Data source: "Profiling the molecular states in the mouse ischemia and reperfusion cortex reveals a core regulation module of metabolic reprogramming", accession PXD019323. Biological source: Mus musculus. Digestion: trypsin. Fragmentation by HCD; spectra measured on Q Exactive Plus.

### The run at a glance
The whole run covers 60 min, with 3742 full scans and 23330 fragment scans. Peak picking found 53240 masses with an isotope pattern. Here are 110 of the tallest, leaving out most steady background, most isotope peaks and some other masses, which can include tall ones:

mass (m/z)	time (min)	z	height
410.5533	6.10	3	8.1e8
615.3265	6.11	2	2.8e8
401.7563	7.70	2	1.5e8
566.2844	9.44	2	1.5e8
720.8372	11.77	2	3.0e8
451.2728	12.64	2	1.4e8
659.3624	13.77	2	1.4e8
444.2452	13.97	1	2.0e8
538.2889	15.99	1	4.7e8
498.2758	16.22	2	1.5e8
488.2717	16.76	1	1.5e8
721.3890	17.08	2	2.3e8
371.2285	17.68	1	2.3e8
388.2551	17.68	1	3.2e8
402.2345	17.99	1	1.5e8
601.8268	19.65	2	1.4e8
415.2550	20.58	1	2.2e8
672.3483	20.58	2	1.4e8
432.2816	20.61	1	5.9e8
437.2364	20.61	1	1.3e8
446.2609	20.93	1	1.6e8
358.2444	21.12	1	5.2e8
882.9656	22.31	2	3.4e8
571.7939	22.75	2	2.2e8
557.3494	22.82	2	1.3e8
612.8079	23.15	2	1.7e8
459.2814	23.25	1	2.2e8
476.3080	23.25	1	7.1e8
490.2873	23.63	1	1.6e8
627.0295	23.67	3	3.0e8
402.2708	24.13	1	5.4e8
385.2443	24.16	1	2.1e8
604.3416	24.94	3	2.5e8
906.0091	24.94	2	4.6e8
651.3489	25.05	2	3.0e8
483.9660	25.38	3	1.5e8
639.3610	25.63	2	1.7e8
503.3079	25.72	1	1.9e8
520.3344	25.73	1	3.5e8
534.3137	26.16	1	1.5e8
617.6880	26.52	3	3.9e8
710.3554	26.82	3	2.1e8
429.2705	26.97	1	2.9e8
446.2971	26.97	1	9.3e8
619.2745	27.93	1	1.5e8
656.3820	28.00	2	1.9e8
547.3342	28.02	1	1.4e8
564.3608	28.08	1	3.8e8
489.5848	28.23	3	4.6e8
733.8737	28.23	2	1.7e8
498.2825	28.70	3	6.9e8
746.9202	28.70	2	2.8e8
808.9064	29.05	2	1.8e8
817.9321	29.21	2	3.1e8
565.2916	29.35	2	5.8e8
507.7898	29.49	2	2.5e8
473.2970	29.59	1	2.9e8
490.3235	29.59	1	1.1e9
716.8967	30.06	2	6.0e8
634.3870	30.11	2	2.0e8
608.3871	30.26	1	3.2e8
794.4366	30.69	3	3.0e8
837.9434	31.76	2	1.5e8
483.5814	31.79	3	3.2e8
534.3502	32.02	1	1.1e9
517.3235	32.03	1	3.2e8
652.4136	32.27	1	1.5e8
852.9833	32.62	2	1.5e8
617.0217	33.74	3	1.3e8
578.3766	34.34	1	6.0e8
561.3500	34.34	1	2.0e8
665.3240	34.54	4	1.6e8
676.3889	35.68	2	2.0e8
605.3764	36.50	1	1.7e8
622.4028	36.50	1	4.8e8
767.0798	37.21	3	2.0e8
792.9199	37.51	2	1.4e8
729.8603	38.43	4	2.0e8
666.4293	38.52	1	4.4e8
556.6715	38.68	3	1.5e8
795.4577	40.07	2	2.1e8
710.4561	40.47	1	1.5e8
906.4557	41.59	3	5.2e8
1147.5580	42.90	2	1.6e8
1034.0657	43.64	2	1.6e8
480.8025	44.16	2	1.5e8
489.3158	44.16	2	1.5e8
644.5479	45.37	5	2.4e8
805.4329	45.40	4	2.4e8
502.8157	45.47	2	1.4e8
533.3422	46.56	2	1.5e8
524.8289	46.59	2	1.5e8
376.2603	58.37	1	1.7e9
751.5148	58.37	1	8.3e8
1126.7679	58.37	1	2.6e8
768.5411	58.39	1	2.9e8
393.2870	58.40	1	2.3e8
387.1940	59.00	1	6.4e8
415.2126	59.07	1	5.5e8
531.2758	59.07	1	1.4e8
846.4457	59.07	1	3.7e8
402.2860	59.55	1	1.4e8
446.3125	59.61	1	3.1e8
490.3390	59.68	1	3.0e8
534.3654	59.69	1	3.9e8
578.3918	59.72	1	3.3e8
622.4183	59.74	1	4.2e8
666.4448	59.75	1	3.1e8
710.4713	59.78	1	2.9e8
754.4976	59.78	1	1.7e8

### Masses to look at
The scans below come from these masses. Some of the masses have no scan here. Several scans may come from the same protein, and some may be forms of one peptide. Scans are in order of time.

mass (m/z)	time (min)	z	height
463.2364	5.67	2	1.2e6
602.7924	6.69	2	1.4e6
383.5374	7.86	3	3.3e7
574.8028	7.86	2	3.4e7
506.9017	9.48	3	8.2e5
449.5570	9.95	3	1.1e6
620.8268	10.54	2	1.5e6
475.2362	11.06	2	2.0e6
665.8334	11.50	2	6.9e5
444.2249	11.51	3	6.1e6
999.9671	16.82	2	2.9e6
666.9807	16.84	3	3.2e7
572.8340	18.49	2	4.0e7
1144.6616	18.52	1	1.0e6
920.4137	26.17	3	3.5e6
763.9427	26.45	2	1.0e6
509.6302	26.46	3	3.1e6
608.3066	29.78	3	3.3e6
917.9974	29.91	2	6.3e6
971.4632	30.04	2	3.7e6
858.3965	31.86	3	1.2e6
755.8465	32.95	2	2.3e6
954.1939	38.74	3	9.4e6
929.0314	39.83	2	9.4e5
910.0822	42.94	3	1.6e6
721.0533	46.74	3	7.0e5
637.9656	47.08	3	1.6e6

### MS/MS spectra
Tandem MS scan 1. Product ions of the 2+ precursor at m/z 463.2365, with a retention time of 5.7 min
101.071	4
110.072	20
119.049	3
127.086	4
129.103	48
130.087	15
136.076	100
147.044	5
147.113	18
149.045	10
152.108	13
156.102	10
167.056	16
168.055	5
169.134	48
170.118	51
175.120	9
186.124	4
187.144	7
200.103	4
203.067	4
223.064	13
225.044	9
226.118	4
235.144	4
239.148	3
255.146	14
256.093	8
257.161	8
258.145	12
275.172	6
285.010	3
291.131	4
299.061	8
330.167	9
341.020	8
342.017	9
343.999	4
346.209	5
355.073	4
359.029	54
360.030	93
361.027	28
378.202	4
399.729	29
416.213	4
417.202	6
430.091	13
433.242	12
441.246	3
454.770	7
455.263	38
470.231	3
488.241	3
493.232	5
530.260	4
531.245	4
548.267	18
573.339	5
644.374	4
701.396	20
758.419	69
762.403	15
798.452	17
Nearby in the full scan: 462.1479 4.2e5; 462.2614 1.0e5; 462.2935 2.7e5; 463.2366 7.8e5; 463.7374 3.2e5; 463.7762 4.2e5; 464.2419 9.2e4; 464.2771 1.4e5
Interpretation: YK(hib)DSAQK
Conf.: 0.90
What each peak is:
147.11,y_1
275.17,y_2
346.21,y_3
433.24,y_4
548.27,y_5
762.40,y_6
378.20,b_2
493.23,b_3
129.10,y_1-H2O
130.09,y_1-NH3
257.16,y_2-H2O
258.15,y_2-NH3
416.21,y_4-NH3
530.26,y_5-H2O
531.25,y_5-NH3
417.20,internal K(hib)DS
101.07,imm. Q
136.08,imm. Y

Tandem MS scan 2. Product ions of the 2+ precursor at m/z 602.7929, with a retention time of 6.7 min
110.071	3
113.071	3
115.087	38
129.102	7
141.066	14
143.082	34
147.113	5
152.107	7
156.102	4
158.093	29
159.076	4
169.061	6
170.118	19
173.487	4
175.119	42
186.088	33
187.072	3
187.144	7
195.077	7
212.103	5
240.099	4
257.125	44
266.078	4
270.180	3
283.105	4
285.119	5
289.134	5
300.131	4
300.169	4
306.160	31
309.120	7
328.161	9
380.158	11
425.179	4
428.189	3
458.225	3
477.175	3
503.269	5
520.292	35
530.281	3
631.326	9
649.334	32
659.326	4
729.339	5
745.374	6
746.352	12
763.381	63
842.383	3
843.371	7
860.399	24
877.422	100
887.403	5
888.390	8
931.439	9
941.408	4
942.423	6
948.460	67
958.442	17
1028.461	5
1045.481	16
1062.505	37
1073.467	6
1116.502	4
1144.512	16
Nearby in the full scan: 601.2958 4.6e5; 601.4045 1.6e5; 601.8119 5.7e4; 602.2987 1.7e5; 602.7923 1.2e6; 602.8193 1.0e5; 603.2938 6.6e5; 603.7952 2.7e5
Interpretation: AANANNEK(hib)MR
Conf.: 0.90
What each peak is:
175.12,y_1
306.16,y_2
520.29,y_3
649.33,y_4
763.38,y_5
877.42,y_6
948.46,y_7
1062.51,y_8
143.08,b_2
257.13,b_3
328.16,b_4
158.09,y_1-NH3
289.13,y_2-NH3
503.27,y_3-NH3
631.33,y_4-H2O
745.37,y_5-H2O
746.35,y_5-NH3
860.40,y_6-NH3
931.44,y_7-NH3
1045.48,y_8-NH3
240.10,b_3-NH3
425.18,b_5-NH3
115.09,a_2
300.17,a_4
186.09,internal AN
300.13,internal NAN
458.23,internal NEK(hib)

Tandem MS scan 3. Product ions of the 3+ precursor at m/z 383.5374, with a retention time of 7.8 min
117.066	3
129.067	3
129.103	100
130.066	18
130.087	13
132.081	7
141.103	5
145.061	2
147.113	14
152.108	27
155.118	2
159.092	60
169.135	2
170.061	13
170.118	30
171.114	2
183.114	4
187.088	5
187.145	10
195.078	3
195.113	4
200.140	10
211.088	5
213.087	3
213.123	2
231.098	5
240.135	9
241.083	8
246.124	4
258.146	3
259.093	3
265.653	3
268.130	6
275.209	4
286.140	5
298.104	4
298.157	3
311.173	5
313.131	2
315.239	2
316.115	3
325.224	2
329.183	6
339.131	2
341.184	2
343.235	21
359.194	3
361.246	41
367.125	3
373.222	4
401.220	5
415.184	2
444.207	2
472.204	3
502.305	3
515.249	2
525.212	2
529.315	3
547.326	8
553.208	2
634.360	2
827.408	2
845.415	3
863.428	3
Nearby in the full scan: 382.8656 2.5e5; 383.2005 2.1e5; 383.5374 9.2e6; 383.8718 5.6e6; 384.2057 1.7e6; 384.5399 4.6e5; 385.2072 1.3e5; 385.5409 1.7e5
Interpretation: AKEEGSWK(hib)K
Conf.: 0.90
What each peak is:
147.11,y_1
361.25,y_2
547.33,y_3
634.36,y_4
200.14,b_2
329.18,b_3
515.25,b_5
129.10,y_1-H2O
130.09,y_1-NH3
343.24,y_2-H2O
529.32,y_3-H2O
265.65,y_3-NH3 2+
183.11,b_2-NH3
311.17,b_3-H2O
298.10,internal EEG-H2O
316.12,internal EEG
159.09,imm. W

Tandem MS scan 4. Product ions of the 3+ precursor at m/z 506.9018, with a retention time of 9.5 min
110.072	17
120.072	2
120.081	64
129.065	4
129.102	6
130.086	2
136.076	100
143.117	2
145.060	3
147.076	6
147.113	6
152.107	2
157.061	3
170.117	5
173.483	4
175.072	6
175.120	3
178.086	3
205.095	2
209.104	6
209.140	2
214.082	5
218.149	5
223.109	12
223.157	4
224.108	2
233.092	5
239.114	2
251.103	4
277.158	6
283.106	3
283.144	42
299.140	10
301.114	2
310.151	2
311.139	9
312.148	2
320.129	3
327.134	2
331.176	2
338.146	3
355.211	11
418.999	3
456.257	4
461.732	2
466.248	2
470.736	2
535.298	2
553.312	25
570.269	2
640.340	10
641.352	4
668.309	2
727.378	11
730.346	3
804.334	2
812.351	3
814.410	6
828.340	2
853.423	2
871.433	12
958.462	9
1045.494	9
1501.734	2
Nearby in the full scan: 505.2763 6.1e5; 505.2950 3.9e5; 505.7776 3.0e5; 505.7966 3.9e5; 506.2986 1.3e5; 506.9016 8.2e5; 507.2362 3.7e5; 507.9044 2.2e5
Interpretation: FYYSSGSSSPTHAK
Conf.: 0.99
What each peak is:
147.11,y_1
218.15,y_2
355.21,y_3
456.26,y_4
553.31,y_5
277.16,y_5 2+
640.34,y_6
727.38,y_7
814.41,y_8
871.43,y_9
958.46,y_10
1045.49,y_11
311.14,b_2
129.10,y_1-H2O
130.09,y_1-NH3
535.30,y_5-H2O
853.42,y_9-H2O
470.74,y_10-H2O 2+
283.14,a_2
145.06,internal SG
147.08,internal SS-CO
157.06,internal SS-H2O
175.07,internal SS
209.10,internal HA
223.11,internal YS-CO
233.09,internal YS-H2O
239.11,internal TH
251.10,internal YS
299.14,internal YY-CO
310.15,internal THA
327.13,internal YY
110.07,imm. H
120.08,imm. F
136.08,imm. Y

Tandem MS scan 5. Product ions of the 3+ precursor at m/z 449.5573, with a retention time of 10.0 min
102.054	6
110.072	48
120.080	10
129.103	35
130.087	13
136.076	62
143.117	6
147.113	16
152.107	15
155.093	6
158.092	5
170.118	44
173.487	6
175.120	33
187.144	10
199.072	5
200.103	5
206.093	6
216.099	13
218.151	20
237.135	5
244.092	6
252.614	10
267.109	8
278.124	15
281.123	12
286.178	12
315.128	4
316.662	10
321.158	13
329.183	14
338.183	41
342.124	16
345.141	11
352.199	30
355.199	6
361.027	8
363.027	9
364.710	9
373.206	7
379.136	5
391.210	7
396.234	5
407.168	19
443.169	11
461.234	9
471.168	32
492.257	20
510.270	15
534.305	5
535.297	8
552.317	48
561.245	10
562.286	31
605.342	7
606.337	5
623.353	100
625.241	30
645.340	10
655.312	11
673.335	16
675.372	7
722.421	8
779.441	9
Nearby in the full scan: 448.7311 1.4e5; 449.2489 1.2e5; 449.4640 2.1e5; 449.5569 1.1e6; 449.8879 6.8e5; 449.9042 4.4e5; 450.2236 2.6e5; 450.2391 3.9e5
Interpretation: M(ox)GHEPGVAK(hib)YR
Conf.: 0.90
What each peak is:
175.12,y_1
338.18,y_2
552.32,y_3
623.35,y_4
722.42,y_5
779.44,y_6
342.12,b_3
471.17,b_4
625.24,b_6
158.09,y_1-NH3
321.16,y_2-NH3
534.31,y_3-H2O
605.34,y_4-H2O
278.12,b_3-CH4SO
407.17,b_4-CH4SO
561.25,b_6-CH4SO
443.17,a_4
267.11,internal HE
286.18,internal AK(hib)
102.05,imm. E
110.07,imm. H
136.08,imm. Y

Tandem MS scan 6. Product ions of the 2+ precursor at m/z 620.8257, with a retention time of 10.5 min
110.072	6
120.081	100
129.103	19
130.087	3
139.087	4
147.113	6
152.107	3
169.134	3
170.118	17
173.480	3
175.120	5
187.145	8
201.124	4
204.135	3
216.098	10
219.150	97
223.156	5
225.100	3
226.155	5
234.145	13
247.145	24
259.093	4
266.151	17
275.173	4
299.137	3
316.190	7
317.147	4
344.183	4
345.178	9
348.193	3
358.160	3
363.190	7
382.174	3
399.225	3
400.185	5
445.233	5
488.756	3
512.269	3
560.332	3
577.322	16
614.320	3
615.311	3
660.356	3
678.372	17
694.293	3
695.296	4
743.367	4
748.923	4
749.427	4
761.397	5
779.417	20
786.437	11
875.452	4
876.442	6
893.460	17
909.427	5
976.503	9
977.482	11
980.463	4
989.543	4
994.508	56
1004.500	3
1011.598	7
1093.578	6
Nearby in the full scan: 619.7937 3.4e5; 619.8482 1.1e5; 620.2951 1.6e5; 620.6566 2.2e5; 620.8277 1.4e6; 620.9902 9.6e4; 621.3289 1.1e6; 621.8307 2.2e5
Interpretation: FVTNTTK(hib)ESK
Conf.: 0.90
What each peak is:
147.11,y_1
234.15,y_2
363.19,y_3
577.32,y_4
678.37,y_5
779.42,y_6
893.46,y_7
994.51,y_8
1093.58,y_9
247.15,b_2
348.19,b_3
129.10,y_1-H2O
130.09,y_1-NH3
345.18,y_3-H2O
660.36,y_5-H2O
875.45,y_7-H2O
876.44,y_7-NH3
976.50,y_8-H2O
977.48,y_8-NH3
488.76,y_8-H2O 2+
219.15,a_2
201.12,internal VT
216.10,internal TN
299.14,internal TNT-H2O
316.19,internal TK(hib)
317.15,internal TNT
344.18,internal K(hib)E
445.23,internal TK(hib)E
120.08,imm. F

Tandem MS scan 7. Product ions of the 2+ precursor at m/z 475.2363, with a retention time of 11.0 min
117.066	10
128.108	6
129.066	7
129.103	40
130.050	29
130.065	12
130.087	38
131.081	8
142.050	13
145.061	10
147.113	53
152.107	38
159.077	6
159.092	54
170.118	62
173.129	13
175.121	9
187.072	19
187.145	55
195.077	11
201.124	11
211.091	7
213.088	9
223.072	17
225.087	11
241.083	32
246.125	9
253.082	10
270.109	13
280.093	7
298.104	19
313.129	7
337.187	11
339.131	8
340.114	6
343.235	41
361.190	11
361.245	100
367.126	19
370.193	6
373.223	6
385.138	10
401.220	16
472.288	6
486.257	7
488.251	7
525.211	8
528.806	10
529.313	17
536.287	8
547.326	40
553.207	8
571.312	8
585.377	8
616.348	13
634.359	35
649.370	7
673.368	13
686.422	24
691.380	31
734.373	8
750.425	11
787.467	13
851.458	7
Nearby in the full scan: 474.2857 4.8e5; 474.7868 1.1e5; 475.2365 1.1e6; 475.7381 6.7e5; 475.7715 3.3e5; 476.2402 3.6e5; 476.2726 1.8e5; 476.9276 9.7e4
Compared with scan 3, this peptide measures about 199.13 Da lighter. Shared peaks include scan 3's y_1, y_2, y_3 and y_4.
Interpretation: EEGSWK(hib)K
Conf.: 0.90
What each peak is:
147.11,y_1
361.25,y_2
547.33,y_3
634.36,y_4
691.38,y_5
129.10,y_1-H2O
130.09,y_1-NH3
343.24,y_2-H2O
529.31,y_3-H2O
616.35,y_4-H2O
673.37,y_5-H2O
337.19,y_5-H2O 2+
241.08,b_2-H2O
298.10,b_3-H2O
385.14,b_4-H2O
488.25,internal SWK(hib)
159.09,imm. W

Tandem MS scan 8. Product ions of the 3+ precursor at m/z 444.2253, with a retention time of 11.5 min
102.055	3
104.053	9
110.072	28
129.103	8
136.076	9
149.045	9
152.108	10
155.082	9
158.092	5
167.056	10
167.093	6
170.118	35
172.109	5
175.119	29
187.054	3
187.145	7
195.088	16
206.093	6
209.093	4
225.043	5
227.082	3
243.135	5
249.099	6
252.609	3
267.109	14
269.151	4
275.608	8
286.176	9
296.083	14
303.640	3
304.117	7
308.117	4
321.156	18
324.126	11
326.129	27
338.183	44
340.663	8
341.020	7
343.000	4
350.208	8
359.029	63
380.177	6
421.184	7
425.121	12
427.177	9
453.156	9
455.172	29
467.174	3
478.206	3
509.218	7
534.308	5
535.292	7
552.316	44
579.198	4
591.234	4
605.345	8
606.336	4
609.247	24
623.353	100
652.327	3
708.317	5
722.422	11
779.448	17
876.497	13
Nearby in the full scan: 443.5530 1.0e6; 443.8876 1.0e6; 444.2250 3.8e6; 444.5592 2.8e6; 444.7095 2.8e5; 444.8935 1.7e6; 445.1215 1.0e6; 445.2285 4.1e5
Compared with scan 5, this peptide measures about 16.00 Da lighter. Recurring here: scan 5's y_1, y_2, y_3, y_4, y_5 and y_6. Shifted by that mass: scan 5's b_3 to 326.13, b_4 to 455.17, b_6 to 609.25.
Interpretation: MGHEPGVAK(hib)YR
Conf.: 0.90
What each peak is:
175.12,y_1
338.18,y_2
552.32,y_3
623.35,y_4
722.42,y_5
779.45,y_6
876.50,y_7
326.13,b_3
455.17,b_4
609.25,b_6
708.32,b_7
158.09,y_1-NH3
321.16,y_2-NH3
534.31,y_3-H2O
535.29,y_3-NH3
605.35,y_4-H2O
308.12,b_3-H2O
591.23,b_6-H2O
427.18,a_4
155.08,internal PG
167.09,internal GH-CO
195.09,internal GH
249.10,internal HE-H2O
267.11,internal HE
286.18,internal AK(hib)
421.18,internal GHEP
102.06,imm. E
104.05,imm. M
110.07,imm. H
136.08,imm. Y

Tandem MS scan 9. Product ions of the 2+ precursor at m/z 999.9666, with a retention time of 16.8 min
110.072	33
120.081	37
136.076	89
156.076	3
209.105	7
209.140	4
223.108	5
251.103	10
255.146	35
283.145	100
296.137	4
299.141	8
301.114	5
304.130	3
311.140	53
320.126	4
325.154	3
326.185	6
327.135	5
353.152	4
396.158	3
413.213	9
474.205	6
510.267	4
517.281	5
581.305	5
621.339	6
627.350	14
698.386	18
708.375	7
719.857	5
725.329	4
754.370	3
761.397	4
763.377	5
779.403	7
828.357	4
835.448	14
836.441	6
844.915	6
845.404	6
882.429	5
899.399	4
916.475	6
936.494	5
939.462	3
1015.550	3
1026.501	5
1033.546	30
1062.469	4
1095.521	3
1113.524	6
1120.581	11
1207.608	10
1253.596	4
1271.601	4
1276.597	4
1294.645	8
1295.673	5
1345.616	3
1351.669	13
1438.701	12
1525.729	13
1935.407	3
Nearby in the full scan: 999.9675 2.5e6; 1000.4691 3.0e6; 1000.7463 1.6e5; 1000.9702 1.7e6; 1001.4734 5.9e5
Relative to scan 4, the neutral mass is about 480.24 Da heavier. Recurring here: that scan's b_2. Moved by the same mass: that scan's y_1 to 627.35 (y_5 here), y_2 to 698.39 (y_6 here), y_3 to 835.45 (y_7 here), y_4 to 936.49 (y_8 here), y_5 to 1033.55 (y_9 here).
Interpretation: FYYSSGSSSPTHAK(hib)SAHV
Conf.: 0.90
What each peak is:
255.15,y_2
326.19,y_3
413.21,y_4
627.35,y_5
698.39,y_6
835.45,y_7
936.49,y_8
1033.55,y_9
517.28,y_9 2+
1120.58,y_10
1207.61,y_11
1294.65,y_12
1351.67,y_13
1438.70,y_14
719.86,y_14 2+
1525.73,y_15
763.38,y_15 2+
311.14,b_2
474.21,b_3
754.37,y_15-H2O 2+
283.15,a_2
209.11,internal HA
223.11,internal YS-CO
251.10,internal YS
296.14,internal SAH
299.14,internal YY-CO
327.14,internal YY
510.27,internal HAK(hib)S
621.34,internal PTHAK(hib)
708.38,internal PTHAK(hib)S
110.07,imm. H
120.08,imm. F
136.08,imm. Y

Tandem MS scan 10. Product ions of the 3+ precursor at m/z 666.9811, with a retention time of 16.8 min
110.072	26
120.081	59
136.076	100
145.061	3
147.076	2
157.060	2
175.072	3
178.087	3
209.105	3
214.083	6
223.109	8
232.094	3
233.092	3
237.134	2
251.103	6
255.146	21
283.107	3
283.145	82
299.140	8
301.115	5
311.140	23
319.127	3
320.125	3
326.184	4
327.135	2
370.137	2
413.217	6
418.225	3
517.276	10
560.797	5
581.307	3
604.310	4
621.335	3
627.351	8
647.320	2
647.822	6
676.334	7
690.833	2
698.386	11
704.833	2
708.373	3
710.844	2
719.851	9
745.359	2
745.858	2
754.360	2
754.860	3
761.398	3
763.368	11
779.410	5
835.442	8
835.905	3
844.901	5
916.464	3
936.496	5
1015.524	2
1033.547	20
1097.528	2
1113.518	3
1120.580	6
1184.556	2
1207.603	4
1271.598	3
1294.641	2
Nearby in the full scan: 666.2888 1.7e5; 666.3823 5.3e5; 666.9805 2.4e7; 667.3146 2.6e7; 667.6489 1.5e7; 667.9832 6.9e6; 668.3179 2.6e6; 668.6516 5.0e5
Same neutral mass as scan 9, at another charge and at about the same time. Recurring here: scan 9's y_8, y_9, y_9 2+, y_10, y_11, y_12, y_14 2+ and y_15 2+.
Interpretation: FYYSSGSSSPTHAK(hib)SAHV
Conf.: 0.90
What each peak is:
255.15,y_2
326.18,y_3
413.22,y_4
627.35,y_5
698.39,y_6
835.44,y_7
418.23,y_7 2+
936.50,y_8
1033.55,y_9
517.28,y_9 2+
1120.58,y_10
560.80,y_10 2+
1207.60,y_11
604.31,y_11 2+
1294.64,y_12
647.82,y_12 2+
676.33,y_13 2+
719.85,y_14 2+
763.37,y_15 2+
844.90,y_16 2+
311.14,b_2
237.13,y_2-H2O
1015.52,y_9-H2O
710.84,y_14-H2O 2+
754.36,y_15-H2O 2+
754.86,y_15-NH3 2+
835.91,y_16-H2O 2+
283.15,a_2
145.06,internal SG
147.08,internal SS-CO
157.06,internal SS-H2O
175.07,internal SS
209.11,internal HA
214.08,internal SSG-H2O
223.11,internal YS-CO
232.09,internal SSG
233.09,internal YS-H2O
251.10,internal YS
299.14,internal YY-CO
319.13,internal SSGS
327.14,internal YY
621.34,internal PTHAK(hib)
708.37,internal PTHAK(hib)S
110.07,imm. H
120.08,imm. F
136.08,imm. Y

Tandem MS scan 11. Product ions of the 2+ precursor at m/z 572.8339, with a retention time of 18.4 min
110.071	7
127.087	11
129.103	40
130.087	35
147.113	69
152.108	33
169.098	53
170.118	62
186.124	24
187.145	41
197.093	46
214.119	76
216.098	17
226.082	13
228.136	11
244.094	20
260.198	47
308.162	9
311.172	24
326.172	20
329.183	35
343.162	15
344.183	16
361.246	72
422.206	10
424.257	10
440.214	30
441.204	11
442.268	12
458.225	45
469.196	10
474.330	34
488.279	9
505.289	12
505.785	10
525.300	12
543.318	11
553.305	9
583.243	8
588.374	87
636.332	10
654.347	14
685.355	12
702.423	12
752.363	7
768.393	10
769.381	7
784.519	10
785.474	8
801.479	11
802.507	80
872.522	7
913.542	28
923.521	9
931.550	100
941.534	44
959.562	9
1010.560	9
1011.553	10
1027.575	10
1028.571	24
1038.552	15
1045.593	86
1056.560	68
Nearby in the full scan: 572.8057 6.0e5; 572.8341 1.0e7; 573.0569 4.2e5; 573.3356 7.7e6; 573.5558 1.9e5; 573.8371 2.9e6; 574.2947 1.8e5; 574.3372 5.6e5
Interpretation: VNEK(hib)NLTLK
Conf.: 0.90
What each peak is:
147.11,y_1
260.20,y_2
361.25,y_3
474.33,y_4
588.37,y_5
802.51,y_6
931.55,y_7
1045.59,y_8
214.12,b_2
343.16,b_3
129.10,y_1-H2O
130.09,y_1-NH3
785.47,y_6-NH3
913.54,y_7-H2O
1027.58,y_8-H2O
1028.57,y_8-NH3
197.09,b_2-NH3
186.12,a_2
216.10,internal NE-CO
226.08,internal NE-H2O
228.14,internal NL
244.09,internal NE
326.17,internal EK(hib)-H2O
329.18,internal K(hib)N
344.18,internal EK(hib)
440.21,internal NEK(hib)-H2O
442.27,internal K(hib)NL
458.23,internal NEK(hib)
543.32,internal K(hib)NLT

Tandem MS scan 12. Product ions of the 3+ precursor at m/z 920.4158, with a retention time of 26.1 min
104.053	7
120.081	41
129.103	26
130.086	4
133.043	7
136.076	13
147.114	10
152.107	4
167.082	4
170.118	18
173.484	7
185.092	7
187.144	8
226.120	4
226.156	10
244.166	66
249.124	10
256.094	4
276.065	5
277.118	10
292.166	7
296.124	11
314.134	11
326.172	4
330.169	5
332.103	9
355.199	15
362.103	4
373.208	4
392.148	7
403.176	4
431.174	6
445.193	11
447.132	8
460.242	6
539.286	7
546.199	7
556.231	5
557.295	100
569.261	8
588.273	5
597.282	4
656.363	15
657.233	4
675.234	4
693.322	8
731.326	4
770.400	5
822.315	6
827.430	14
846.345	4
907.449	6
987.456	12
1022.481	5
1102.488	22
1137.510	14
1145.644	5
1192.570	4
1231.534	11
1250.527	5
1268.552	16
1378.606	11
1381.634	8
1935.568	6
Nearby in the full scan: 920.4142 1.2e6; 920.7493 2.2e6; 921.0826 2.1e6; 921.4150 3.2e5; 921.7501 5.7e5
Interpretation: YKDSAQK(hib)DDMIFEDC(cam)GNVPSEPK
Conf.: 0.90
What each peak is:
147.11,y_1
244.17,y_2
373.21,y_3
460.24,y_4
557.30,y_5
656.36,y_6
770.40,y_7
827.43,y_8
987.46,y_9
1102.49,y_10
1231.53,y_11
1378.61,y_12
292.17,b_2
693.32,b_6
907.45,b_7
1022.48,b_8
1137.51,b_9
569.26,b_9 2+
1268.55,b_10
1381.63,b_11
129.10,y_1-H2O
130.09,y_1-NH3
226.16,y_2-H2O
355.20,y_3-H2O
539.29,y_5-H2O
1250.53,b_10-H2O
167.08,internal PS-H2O
185.09,internal PS
249.12,internal FE-CO
276.07,internal DC(cam)
277.12,internal FE
296.12,internal PSE-H2O
314.13,internal PSE
330.17,internal K(hib)D
332.10,internal C(cam)GN
362.10,internal DDM
392.15,internal FED
431.17,internal C(cam)GNV
445.19,internal K(hib)DD
447.13,internal DC(cam)GN
104.05,imm. M
120.08,imm. F
133.04,imm. C(cam)
136.08,imm. Y

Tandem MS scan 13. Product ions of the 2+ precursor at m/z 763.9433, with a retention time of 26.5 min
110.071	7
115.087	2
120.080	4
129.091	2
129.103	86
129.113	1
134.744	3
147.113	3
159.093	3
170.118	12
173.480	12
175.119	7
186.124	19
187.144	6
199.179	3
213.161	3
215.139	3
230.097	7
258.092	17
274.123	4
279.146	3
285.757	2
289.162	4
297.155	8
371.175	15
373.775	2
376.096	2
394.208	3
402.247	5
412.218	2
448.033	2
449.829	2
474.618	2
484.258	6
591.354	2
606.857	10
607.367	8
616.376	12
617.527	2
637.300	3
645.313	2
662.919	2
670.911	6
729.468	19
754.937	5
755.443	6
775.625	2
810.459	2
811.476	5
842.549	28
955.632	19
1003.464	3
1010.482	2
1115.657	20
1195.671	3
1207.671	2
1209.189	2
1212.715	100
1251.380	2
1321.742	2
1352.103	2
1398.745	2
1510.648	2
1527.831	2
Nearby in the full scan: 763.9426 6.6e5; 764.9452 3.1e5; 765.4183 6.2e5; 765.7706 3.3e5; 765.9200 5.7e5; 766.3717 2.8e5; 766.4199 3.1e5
Interpretation: EGKPC(cam)IIIK(hib)LNR
Conf.: 0.90
What each peak is:
175.12,y_1
289.16,y_2
402.25,y_3
616.38,y_4
729.47,y_5
842.55,y_6
955.63,y_7
1115.66,y_8
1212.72,y_9
606.86,y_9 2+
670.91,y_10 2+
412.22,b_4
1195.67,y_9-NH3
297.16,b_3-H2O
394.21,b_4-H2O
754.94,precursor-H2O 2+
186.12,internal GK
230.10,internal PC(cam)-CO
258.09,internal PC(cam)
274.12,internal C(cam)I
371.18,internal PC(cam)I
484.26,internal PC(cam)II
811.48,internal PC(cam)IIIK(hib)
129.11,imm. R
755.44,precursor-H2O 2+ 13C

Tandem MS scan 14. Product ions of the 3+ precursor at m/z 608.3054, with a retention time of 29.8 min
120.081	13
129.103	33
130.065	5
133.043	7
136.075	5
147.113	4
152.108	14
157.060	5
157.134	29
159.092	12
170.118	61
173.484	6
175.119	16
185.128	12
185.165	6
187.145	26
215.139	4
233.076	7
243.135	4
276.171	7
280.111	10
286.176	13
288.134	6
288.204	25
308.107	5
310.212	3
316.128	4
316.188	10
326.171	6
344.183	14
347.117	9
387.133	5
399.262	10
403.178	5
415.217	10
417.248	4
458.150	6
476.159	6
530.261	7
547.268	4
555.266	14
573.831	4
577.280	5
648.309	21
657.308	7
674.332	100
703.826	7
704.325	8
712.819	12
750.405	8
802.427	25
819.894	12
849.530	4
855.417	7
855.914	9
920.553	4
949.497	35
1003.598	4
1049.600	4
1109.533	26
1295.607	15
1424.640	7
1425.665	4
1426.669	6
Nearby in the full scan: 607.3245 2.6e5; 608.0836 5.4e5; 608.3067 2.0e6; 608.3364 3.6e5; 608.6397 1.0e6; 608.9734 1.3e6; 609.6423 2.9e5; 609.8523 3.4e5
Interpretation: LAK(hib)EWC(cam)FKPC(cam)EIR
Conf.: 0.90
What each peak is:
175.12,y_1
288.20,y_2
417.25,y_3
577.28,y_4
674.33,y_5
802.43,y_6
949.50,y_7
1109.53,y_8
555.27,y_8 2+
1295.61,y_9
648.31,y_9 2+
1424.64,y_10
712.82,y_10 2+
819.89,y_11 2+
855.42,y_12 2+
185.13,b_2
399.26,b_3
703.83,b_10 2+
657.31,y_5-NH3
704.33,y_10-NH3 2+
157.13,a_2
215.14,internal EI-CO
243.14,internal EI
276.17,internal FK
280.11,internal C(cam)F-CO
286.18,internal AK(hib)
288.13,internal EW-CO
308.11,internal C(cam)F
316.13,internal EW
316.19,internal K(hib)E-CO
326.17,internal K(hib)E-H2O
344.18,internal K(hib)E
347.12,internal WC(cam)
387.13,internal PC(cam)E
458.15,internal EWC(cam)-H2O
476.16,internal EWC(cam)
530.26,internal K(hib)EW
120.08,imm. F
133.04,imm. C(cam)
159.09,imm. W
855.91,y_12 2+ 13C

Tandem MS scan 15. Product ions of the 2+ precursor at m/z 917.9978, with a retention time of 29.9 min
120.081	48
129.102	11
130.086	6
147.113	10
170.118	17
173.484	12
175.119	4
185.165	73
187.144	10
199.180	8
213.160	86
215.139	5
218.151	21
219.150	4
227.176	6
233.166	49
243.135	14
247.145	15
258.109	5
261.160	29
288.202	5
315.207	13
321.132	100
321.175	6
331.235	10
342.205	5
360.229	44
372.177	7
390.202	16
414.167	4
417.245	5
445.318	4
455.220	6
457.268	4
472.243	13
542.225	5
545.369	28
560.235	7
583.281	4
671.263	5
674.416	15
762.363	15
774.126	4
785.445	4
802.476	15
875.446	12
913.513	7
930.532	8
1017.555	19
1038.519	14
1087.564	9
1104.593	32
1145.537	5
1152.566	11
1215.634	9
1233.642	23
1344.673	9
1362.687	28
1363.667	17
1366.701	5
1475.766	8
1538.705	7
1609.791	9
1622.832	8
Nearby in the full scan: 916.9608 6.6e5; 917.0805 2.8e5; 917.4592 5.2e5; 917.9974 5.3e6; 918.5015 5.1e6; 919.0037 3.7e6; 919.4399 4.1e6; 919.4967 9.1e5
Interpretation: IVFLEESSQQEK(hib)LAK
Conf.: 0.90
What each peak is:
147.11,y_1
218.15,y_2
331.24,y_3
545.37,y_4
674.42,y_5
802.48,y_6
930.53,y_7
1017.56,y_8
1104.59,y_9
1233.64,y_10
1362.69,y_11
1475.77,y_12
1622.83,y_13
213.16,b_2
360.23,b_3
129.10,y_1-H2O
130.09,y_1-NH3
785.45,y_6-NH3
913.51,y_7-NH3
1087.56,y_9-NH3
1215.63,y_10-H2O
1344.67,y_11-H2O
185.17,a_2
215.14,internal LE-CO
219.15,internal VF-CO
233.17,internal FL-CO
243.14,internal LE
247.15,internal VF
258.11,internal QE
261.16,internal FL
372.18,internal LEE
390.20,internal FLE
457.27,internal EK(hib)L
472.24,internal QEK(hib)
120.08,imm. F

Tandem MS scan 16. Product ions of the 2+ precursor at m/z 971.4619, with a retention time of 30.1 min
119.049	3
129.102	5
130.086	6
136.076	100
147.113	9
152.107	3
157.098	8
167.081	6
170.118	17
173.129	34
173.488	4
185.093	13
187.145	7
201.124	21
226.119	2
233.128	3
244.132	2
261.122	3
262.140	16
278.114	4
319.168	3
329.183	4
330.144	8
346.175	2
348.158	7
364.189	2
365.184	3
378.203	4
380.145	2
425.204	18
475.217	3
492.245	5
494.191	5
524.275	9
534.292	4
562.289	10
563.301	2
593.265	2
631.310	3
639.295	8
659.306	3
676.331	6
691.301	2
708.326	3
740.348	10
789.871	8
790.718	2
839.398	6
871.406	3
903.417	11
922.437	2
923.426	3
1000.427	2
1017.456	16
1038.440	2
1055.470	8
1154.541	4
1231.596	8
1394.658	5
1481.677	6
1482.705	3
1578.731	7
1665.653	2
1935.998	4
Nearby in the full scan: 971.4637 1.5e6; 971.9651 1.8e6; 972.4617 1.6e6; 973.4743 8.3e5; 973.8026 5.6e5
Interpretation: SLYPSYK(hib)NYTDVYDK
Conf.: 0.90
What each peak is:
147.11,y_1
262.14,y_2
425.20,y_3
524.28,y_4
639.30,y_5
740.35,y_6
903.42,y_7
1017.46,y_8
1231.60,y_9
1394.66,y_10
1481.68,y_11
1578.73,y_12
789.87,y_12 2+
871.41,y_13 2+
201.12,b_2
364.19,b_3
129.10,y_1-H2O
130.09,y_1-NH3
244.13,y_2-H2O
1000.43,y_8-NH3
346.18,b_3-H2O
173.13,a_2
157.10,internal PS-CO
167.08,internal PS-H2O
185.09,internal PS
233.13,internal YP-CO
261.12,internal YP
278.11,internal NY
329.18,internal K(hib)N
330.14,internal YPS-H2O
348.16,internal YPS
378.20,internal YK(hib)
380.15,internal YTD
492.25,internal YK(hib)N
494.19,internal NYTD
562.29,internal PSYK(hib)
676.33,internal PSYK(hib)N
839.40,internal PSYK(hib)NY
136.08,imm. Y

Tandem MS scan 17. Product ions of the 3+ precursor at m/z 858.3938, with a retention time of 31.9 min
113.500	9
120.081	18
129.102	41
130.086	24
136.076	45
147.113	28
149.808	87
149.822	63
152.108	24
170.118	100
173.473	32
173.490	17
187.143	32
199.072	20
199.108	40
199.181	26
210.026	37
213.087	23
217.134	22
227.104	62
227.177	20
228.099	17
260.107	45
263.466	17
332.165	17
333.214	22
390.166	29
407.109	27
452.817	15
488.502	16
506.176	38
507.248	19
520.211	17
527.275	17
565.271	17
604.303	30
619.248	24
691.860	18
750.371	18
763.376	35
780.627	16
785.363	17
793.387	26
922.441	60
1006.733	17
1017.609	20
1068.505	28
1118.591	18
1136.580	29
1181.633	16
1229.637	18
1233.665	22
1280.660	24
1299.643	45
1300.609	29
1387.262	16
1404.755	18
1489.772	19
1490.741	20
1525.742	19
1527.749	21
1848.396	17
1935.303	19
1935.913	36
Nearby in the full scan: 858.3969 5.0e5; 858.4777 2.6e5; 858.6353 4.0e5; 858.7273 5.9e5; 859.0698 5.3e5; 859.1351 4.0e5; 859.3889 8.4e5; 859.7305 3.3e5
Interpretation: VC(cam)MDLNDTVPEYK(hib)ETTEESVK
Conf.: 0.90
What each peak is:
147.11,y_1
333.21,y_3
793.39,y_7
922.44,y_8
1136.58,y_9
1299.64,y_10
1525.74,y_12
763.38,y_12 2+
260.11,b_2
506.18,b_4
619.25,b_5
129.10,y_1-H2O
130.09,y_1-NH3
390.17,internal PEY
407.11,internal C(cam)MD
507.25,internal EYK(hib)
604.30,internal PEYK(hib)
136.08,imm. Y

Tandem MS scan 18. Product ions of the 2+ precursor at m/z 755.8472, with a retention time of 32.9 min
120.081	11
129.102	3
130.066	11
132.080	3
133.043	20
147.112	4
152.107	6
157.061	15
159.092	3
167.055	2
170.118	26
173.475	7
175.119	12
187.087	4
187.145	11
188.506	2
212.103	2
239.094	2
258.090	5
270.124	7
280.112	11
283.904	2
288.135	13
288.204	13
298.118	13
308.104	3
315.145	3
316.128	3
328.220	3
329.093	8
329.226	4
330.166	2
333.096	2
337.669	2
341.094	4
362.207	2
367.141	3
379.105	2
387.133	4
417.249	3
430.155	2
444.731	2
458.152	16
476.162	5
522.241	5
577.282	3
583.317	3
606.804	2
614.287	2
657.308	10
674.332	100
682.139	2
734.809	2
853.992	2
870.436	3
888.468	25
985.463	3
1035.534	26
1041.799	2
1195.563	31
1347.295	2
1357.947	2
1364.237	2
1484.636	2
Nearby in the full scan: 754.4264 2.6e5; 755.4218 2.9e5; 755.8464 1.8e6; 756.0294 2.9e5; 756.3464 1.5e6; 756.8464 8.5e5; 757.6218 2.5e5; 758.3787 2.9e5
Relative to scan 14, the neutral mass is about 312.21 Da lighter. Recurring here: scan 14's y_1, y_2, y_3, y_4 and y_5.
Interpretation: EWC(cam)FK(hib)PC(cam)EIR
Conf.: 0.90
What each peak is:
175.12,y_1
288.20,y_2
417.25,y_3
577.28,y_4
674.33,y_5
337.67,y_5 2+
888.47,y_6
444.73,y_6 2+
1035.53,y_7
1195.56,y_8
316.13,b_2
476.16,b_3
657.31,y_5-NH3
298.12,b_2-H2O
458.15,b_3-H2O
288.14,a_2
258.09,internal PC(cam)
362.21,internal FK(hib)
387.13,internal PC(cam)E
522.24,internal C(cam)FK(hib)
120.08,imm. F
133.04,imm. C(cam)
159.09,imm. W

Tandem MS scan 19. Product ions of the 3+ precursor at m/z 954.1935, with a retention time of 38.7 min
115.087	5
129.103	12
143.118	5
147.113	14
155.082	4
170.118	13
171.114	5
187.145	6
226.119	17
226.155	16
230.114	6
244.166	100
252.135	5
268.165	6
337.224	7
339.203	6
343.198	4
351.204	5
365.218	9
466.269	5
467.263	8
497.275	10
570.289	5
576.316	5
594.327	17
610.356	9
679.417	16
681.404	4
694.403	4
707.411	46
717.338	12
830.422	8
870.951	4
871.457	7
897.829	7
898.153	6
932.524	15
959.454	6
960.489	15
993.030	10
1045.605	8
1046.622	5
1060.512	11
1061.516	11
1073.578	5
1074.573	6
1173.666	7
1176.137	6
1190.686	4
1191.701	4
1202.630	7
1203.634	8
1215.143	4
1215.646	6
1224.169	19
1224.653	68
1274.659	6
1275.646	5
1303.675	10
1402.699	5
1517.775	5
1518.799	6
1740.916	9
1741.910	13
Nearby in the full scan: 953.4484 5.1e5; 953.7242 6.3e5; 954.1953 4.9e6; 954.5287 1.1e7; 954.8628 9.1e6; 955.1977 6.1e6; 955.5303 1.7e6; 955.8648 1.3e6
Interpretation: VAPPGLTQIPQIQK(hib)TEISFRPNDPK
Conf.: 0.35
What each peak is:
147.11,y_1
244.17,y_2
570.29,y_5
960.49,y_8
1073.58,y_9
1202.63,y_10
1303.68,y_11
171.11,b_2
268.17,b_3
365.22,b_4
129.10,y_1-H2O
226.16,y_2-H2O
1740.92,y_14-H2O
1741.91,y_14-NH3
871.46,y_14-NH3 2+
143.12,a_2
337.22,a_4
252.14,internal PPG
339.20,internal QIP
343.20,internal LTQ
466.27,internal PPGLT
467.26,internal QIPQ
497.28,internal PGLTQ
594.33,internal PPGLTQ
610.36,internal PGLTQI
1074.57,y_9 13C
1203.63,y_10 13C

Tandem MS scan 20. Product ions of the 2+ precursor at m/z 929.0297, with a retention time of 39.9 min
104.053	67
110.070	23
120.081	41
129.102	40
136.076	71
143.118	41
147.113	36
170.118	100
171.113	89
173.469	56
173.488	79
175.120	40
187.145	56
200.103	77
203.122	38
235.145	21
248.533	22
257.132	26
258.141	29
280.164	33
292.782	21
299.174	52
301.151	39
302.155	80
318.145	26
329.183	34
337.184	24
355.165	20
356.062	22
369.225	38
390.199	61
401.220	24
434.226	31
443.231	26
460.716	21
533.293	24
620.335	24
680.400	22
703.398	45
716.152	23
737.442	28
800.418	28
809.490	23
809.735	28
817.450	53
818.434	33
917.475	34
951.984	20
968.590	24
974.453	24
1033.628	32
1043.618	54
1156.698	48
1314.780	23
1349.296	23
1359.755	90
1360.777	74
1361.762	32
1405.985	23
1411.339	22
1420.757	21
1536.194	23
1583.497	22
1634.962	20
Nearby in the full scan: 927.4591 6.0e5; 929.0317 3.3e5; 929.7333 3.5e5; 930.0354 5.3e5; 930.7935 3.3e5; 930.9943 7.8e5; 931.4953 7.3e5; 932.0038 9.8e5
Interpretation: AVMVSNVLLINK(hib)VNEK
Conf.: 0.90
What each peak is:
147.11,y_1
390.20,y_3
703.40,y_5
817.45,y_6
1043.62,y_8
1156.70,y_9
171.11,b_2
302.16,b_3
401.22,b_4
129.10,y_1-H2O
258.14,y_2-H2O
800.42,y_6-NH3
143.12,a_2
301.15,internal VSN
104.05,imm. M

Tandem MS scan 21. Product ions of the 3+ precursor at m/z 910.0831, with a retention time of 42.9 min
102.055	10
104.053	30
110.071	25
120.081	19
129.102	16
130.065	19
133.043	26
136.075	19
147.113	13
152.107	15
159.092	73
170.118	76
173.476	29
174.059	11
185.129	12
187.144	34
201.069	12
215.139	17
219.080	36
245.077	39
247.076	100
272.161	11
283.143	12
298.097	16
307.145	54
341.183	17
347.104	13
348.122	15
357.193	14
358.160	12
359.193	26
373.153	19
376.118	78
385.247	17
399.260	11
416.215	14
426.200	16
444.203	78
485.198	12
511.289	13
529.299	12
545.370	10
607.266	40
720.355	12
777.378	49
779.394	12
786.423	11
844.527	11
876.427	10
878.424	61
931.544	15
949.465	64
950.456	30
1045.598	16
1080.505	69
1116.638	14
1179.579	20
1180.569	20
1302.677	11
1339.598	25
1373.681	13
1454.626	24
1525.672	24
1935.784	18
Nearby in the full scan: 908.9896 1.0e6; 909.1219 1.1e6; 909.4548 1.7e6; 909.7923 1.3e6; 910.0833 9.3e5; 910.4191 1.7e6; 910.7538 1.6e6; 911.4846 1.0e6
Interpretation: MDELGSK(hib)GLWADC(cam)VMATGLYHC(cam)K
Conf.: 0.90
What each peak is:
147.11,y_1
307.15,y_2
444.20,y_3
607.27,y_4
720.36,y_5
777.38,y_6
878.42,y_7
949.47,y_8
1080.51,y_9
1179.58,y_10
1339.60,y_11
1454.63,y_12
1525.67,y_13
247.08,b_2
376.12,b_3
129.10,y_1-H2O
219.08,a_2
348.12,a_3
245.08,internal DE
272.16,internal K(hib)G
298.10,internal HC(cam)
341.18,internal GSK(hib)-H2O
347.10,internal ADC(cam)
357.19,internal GLW
358.16,internal DEL
359.19,internal GSK(hib)
373.15,internal WAD
385.25,internal K(hib)GL
416.22,internal GSK(hib)G
102.06,imm. E
104.05,imm. M
110.07,imm. H
133.04,imm. C(cam)
136.08,imm. Y
159.09,imm. W

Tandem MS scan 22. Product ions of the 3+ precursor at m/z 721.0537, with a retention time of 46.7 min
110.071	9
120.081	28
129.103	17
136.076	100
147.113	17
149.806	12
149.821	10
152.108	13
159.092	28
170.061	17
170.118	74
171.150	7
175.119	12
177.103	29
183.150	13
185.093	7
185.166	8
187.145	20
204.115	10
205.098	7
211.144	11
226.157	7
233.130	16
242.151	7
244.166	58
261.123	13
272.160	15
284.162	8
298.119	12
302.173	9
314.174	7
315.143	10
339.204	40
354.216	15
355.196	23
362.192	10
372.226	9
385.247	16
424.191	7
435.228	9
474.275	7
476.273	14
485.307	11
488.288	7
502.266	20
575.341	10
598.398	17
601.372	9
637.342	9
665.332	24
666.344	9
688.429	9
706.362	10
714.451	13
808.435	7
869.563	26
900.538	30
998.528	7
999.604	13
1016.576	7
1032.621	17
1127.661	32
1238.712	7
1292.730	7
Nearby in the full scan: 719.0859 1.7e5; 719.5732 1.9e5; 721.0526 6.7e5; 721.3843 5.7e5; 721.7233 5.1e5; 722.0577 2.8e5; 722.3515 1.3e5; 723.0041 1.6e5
Interpretation: GFPLQYYPYYGK(hib)LLQPK
Conf.: 0.90
What each peak is:
147.11,y_1
244.17,y_2
372.23,y_3
485.31,y_4
598.40,y_5
869.56,y_7
1032.62,y_8
1292.73,y_10
205.10,b_2
706.36,b_6
129.10,y_1-H2O
226.16,y_2-H2O
354.22,y_3-H2O
355.20,y_3-NH3
177.10,a_2
339.20,internal PLQ
385.25,internal GK(hib)L
424.19,internal YYP
435.23,internal YGK(hib)
502.27,internal PLQY
665.33,internal PLQYY
120.08,imm. F
136.08,imm. Y

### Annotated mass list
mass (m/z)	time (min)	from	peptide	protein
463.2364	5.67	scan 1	YK(hib)DSAQK	Atp1b1
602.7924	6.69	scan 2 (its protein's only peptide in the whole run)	AANANNEK(hib)MR	Gabrb2 (rests on one peptide)
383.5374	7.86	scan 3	AKEEGSWK(hib)K	Atp1b1
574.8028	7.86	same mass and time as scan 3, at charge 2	AKEEGSWK(hib)K	Atp1b1
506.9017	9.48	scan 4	FYYSSGSSSPTHAK	Cldn11
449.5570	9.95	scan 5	M(ox)GHEPGVAK(hib)YR	Cldn11
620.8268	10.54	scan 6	FVTNTTK(hib)ESK	Hdhd2
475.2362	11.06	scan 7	EEGSWK(hib)K	Atp1b1
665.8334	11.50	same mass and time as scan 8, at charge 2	MGHEPGVAK(hib)YR	Cldn11
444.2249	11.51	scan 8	MGHEPGVAK(hib)YR	Cldn11
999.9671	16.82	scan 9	FYYSSGSSSPTHAK(hib)SAHV	Cldn11
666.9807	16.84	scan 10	FYYSSGSSSPTHAK(hib)SAHV	Cldn11
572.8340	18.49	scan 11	VNEK(hib)NLTLK	Gda
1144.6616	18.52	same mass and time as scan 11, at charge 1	VNEK(hib)NLTLK	Gda
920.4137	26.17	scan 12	YKDSAQK(hib)DDMIFEDC(cam)GNVPSEPK	Atp1b1
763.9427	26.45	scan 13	EGKPC(cam)IIIK(hib)LNR	Atp1b1
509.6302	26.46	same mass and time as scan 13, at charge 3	EGKPC(cam)IIIK(hib)LNR	Atp1b1
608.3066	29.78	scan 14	LAK(hib)EWC(cam)FKPC(cam)EIR	Gda
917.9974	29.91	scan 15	IVFLEESSQQEK(hib)LAK	Gda
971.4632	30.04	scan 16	SLYPSYK(hib)NYTDVYDK	Gda
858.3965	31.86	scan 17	VC(cam)MDLNDTVPEYK(hib)ETTEESVK	Gda
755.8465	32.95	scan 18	EWC(cam)FK(hib)PC(cam)EIR	Gda
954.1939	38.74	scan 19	VAPPGLTQIPQIQK(hib)TEISFRPNDPK (only a guess)	Atp1b1, if the peptide is right
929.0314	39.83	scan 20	AVMVSNVLLINK(hib)VNEK	Gda
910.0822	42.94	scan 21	MDELGSK(hib)GLWADC(cam)VMATGLYHC(cam)K	Cldn11
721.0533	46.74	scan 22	GFPLQYYPYYGK(hib)LLQPK	Atp1b1
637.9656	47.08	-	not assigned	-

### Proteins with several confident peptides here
- Scans 1, 3, 7, 12, 13 and 22: 6 peptides of Sodium/potassium-transporting ATPase subunit beta-1 (Atp1b1, P14094). These scans cover residues 6-14, 112-134, 171-182 and 238-254 of its 304 residues. Scan 19 may belong here too.
- Scans 4, 5, 8, 9, 10 and 21: 4 peptides of Claudin-11 (Cldn11, Q60771). These scans cover residues 44-66, 108-118 and 190-207 of its 207 residues.
- Scans 11, 14, 15, 16, 17, 18 and 20: 7 peptides of Guanine deaminase (Gda, Q9R111). These scans cover residues 42-66, 169-189, 253-267 and 346-366 of its 454 residues.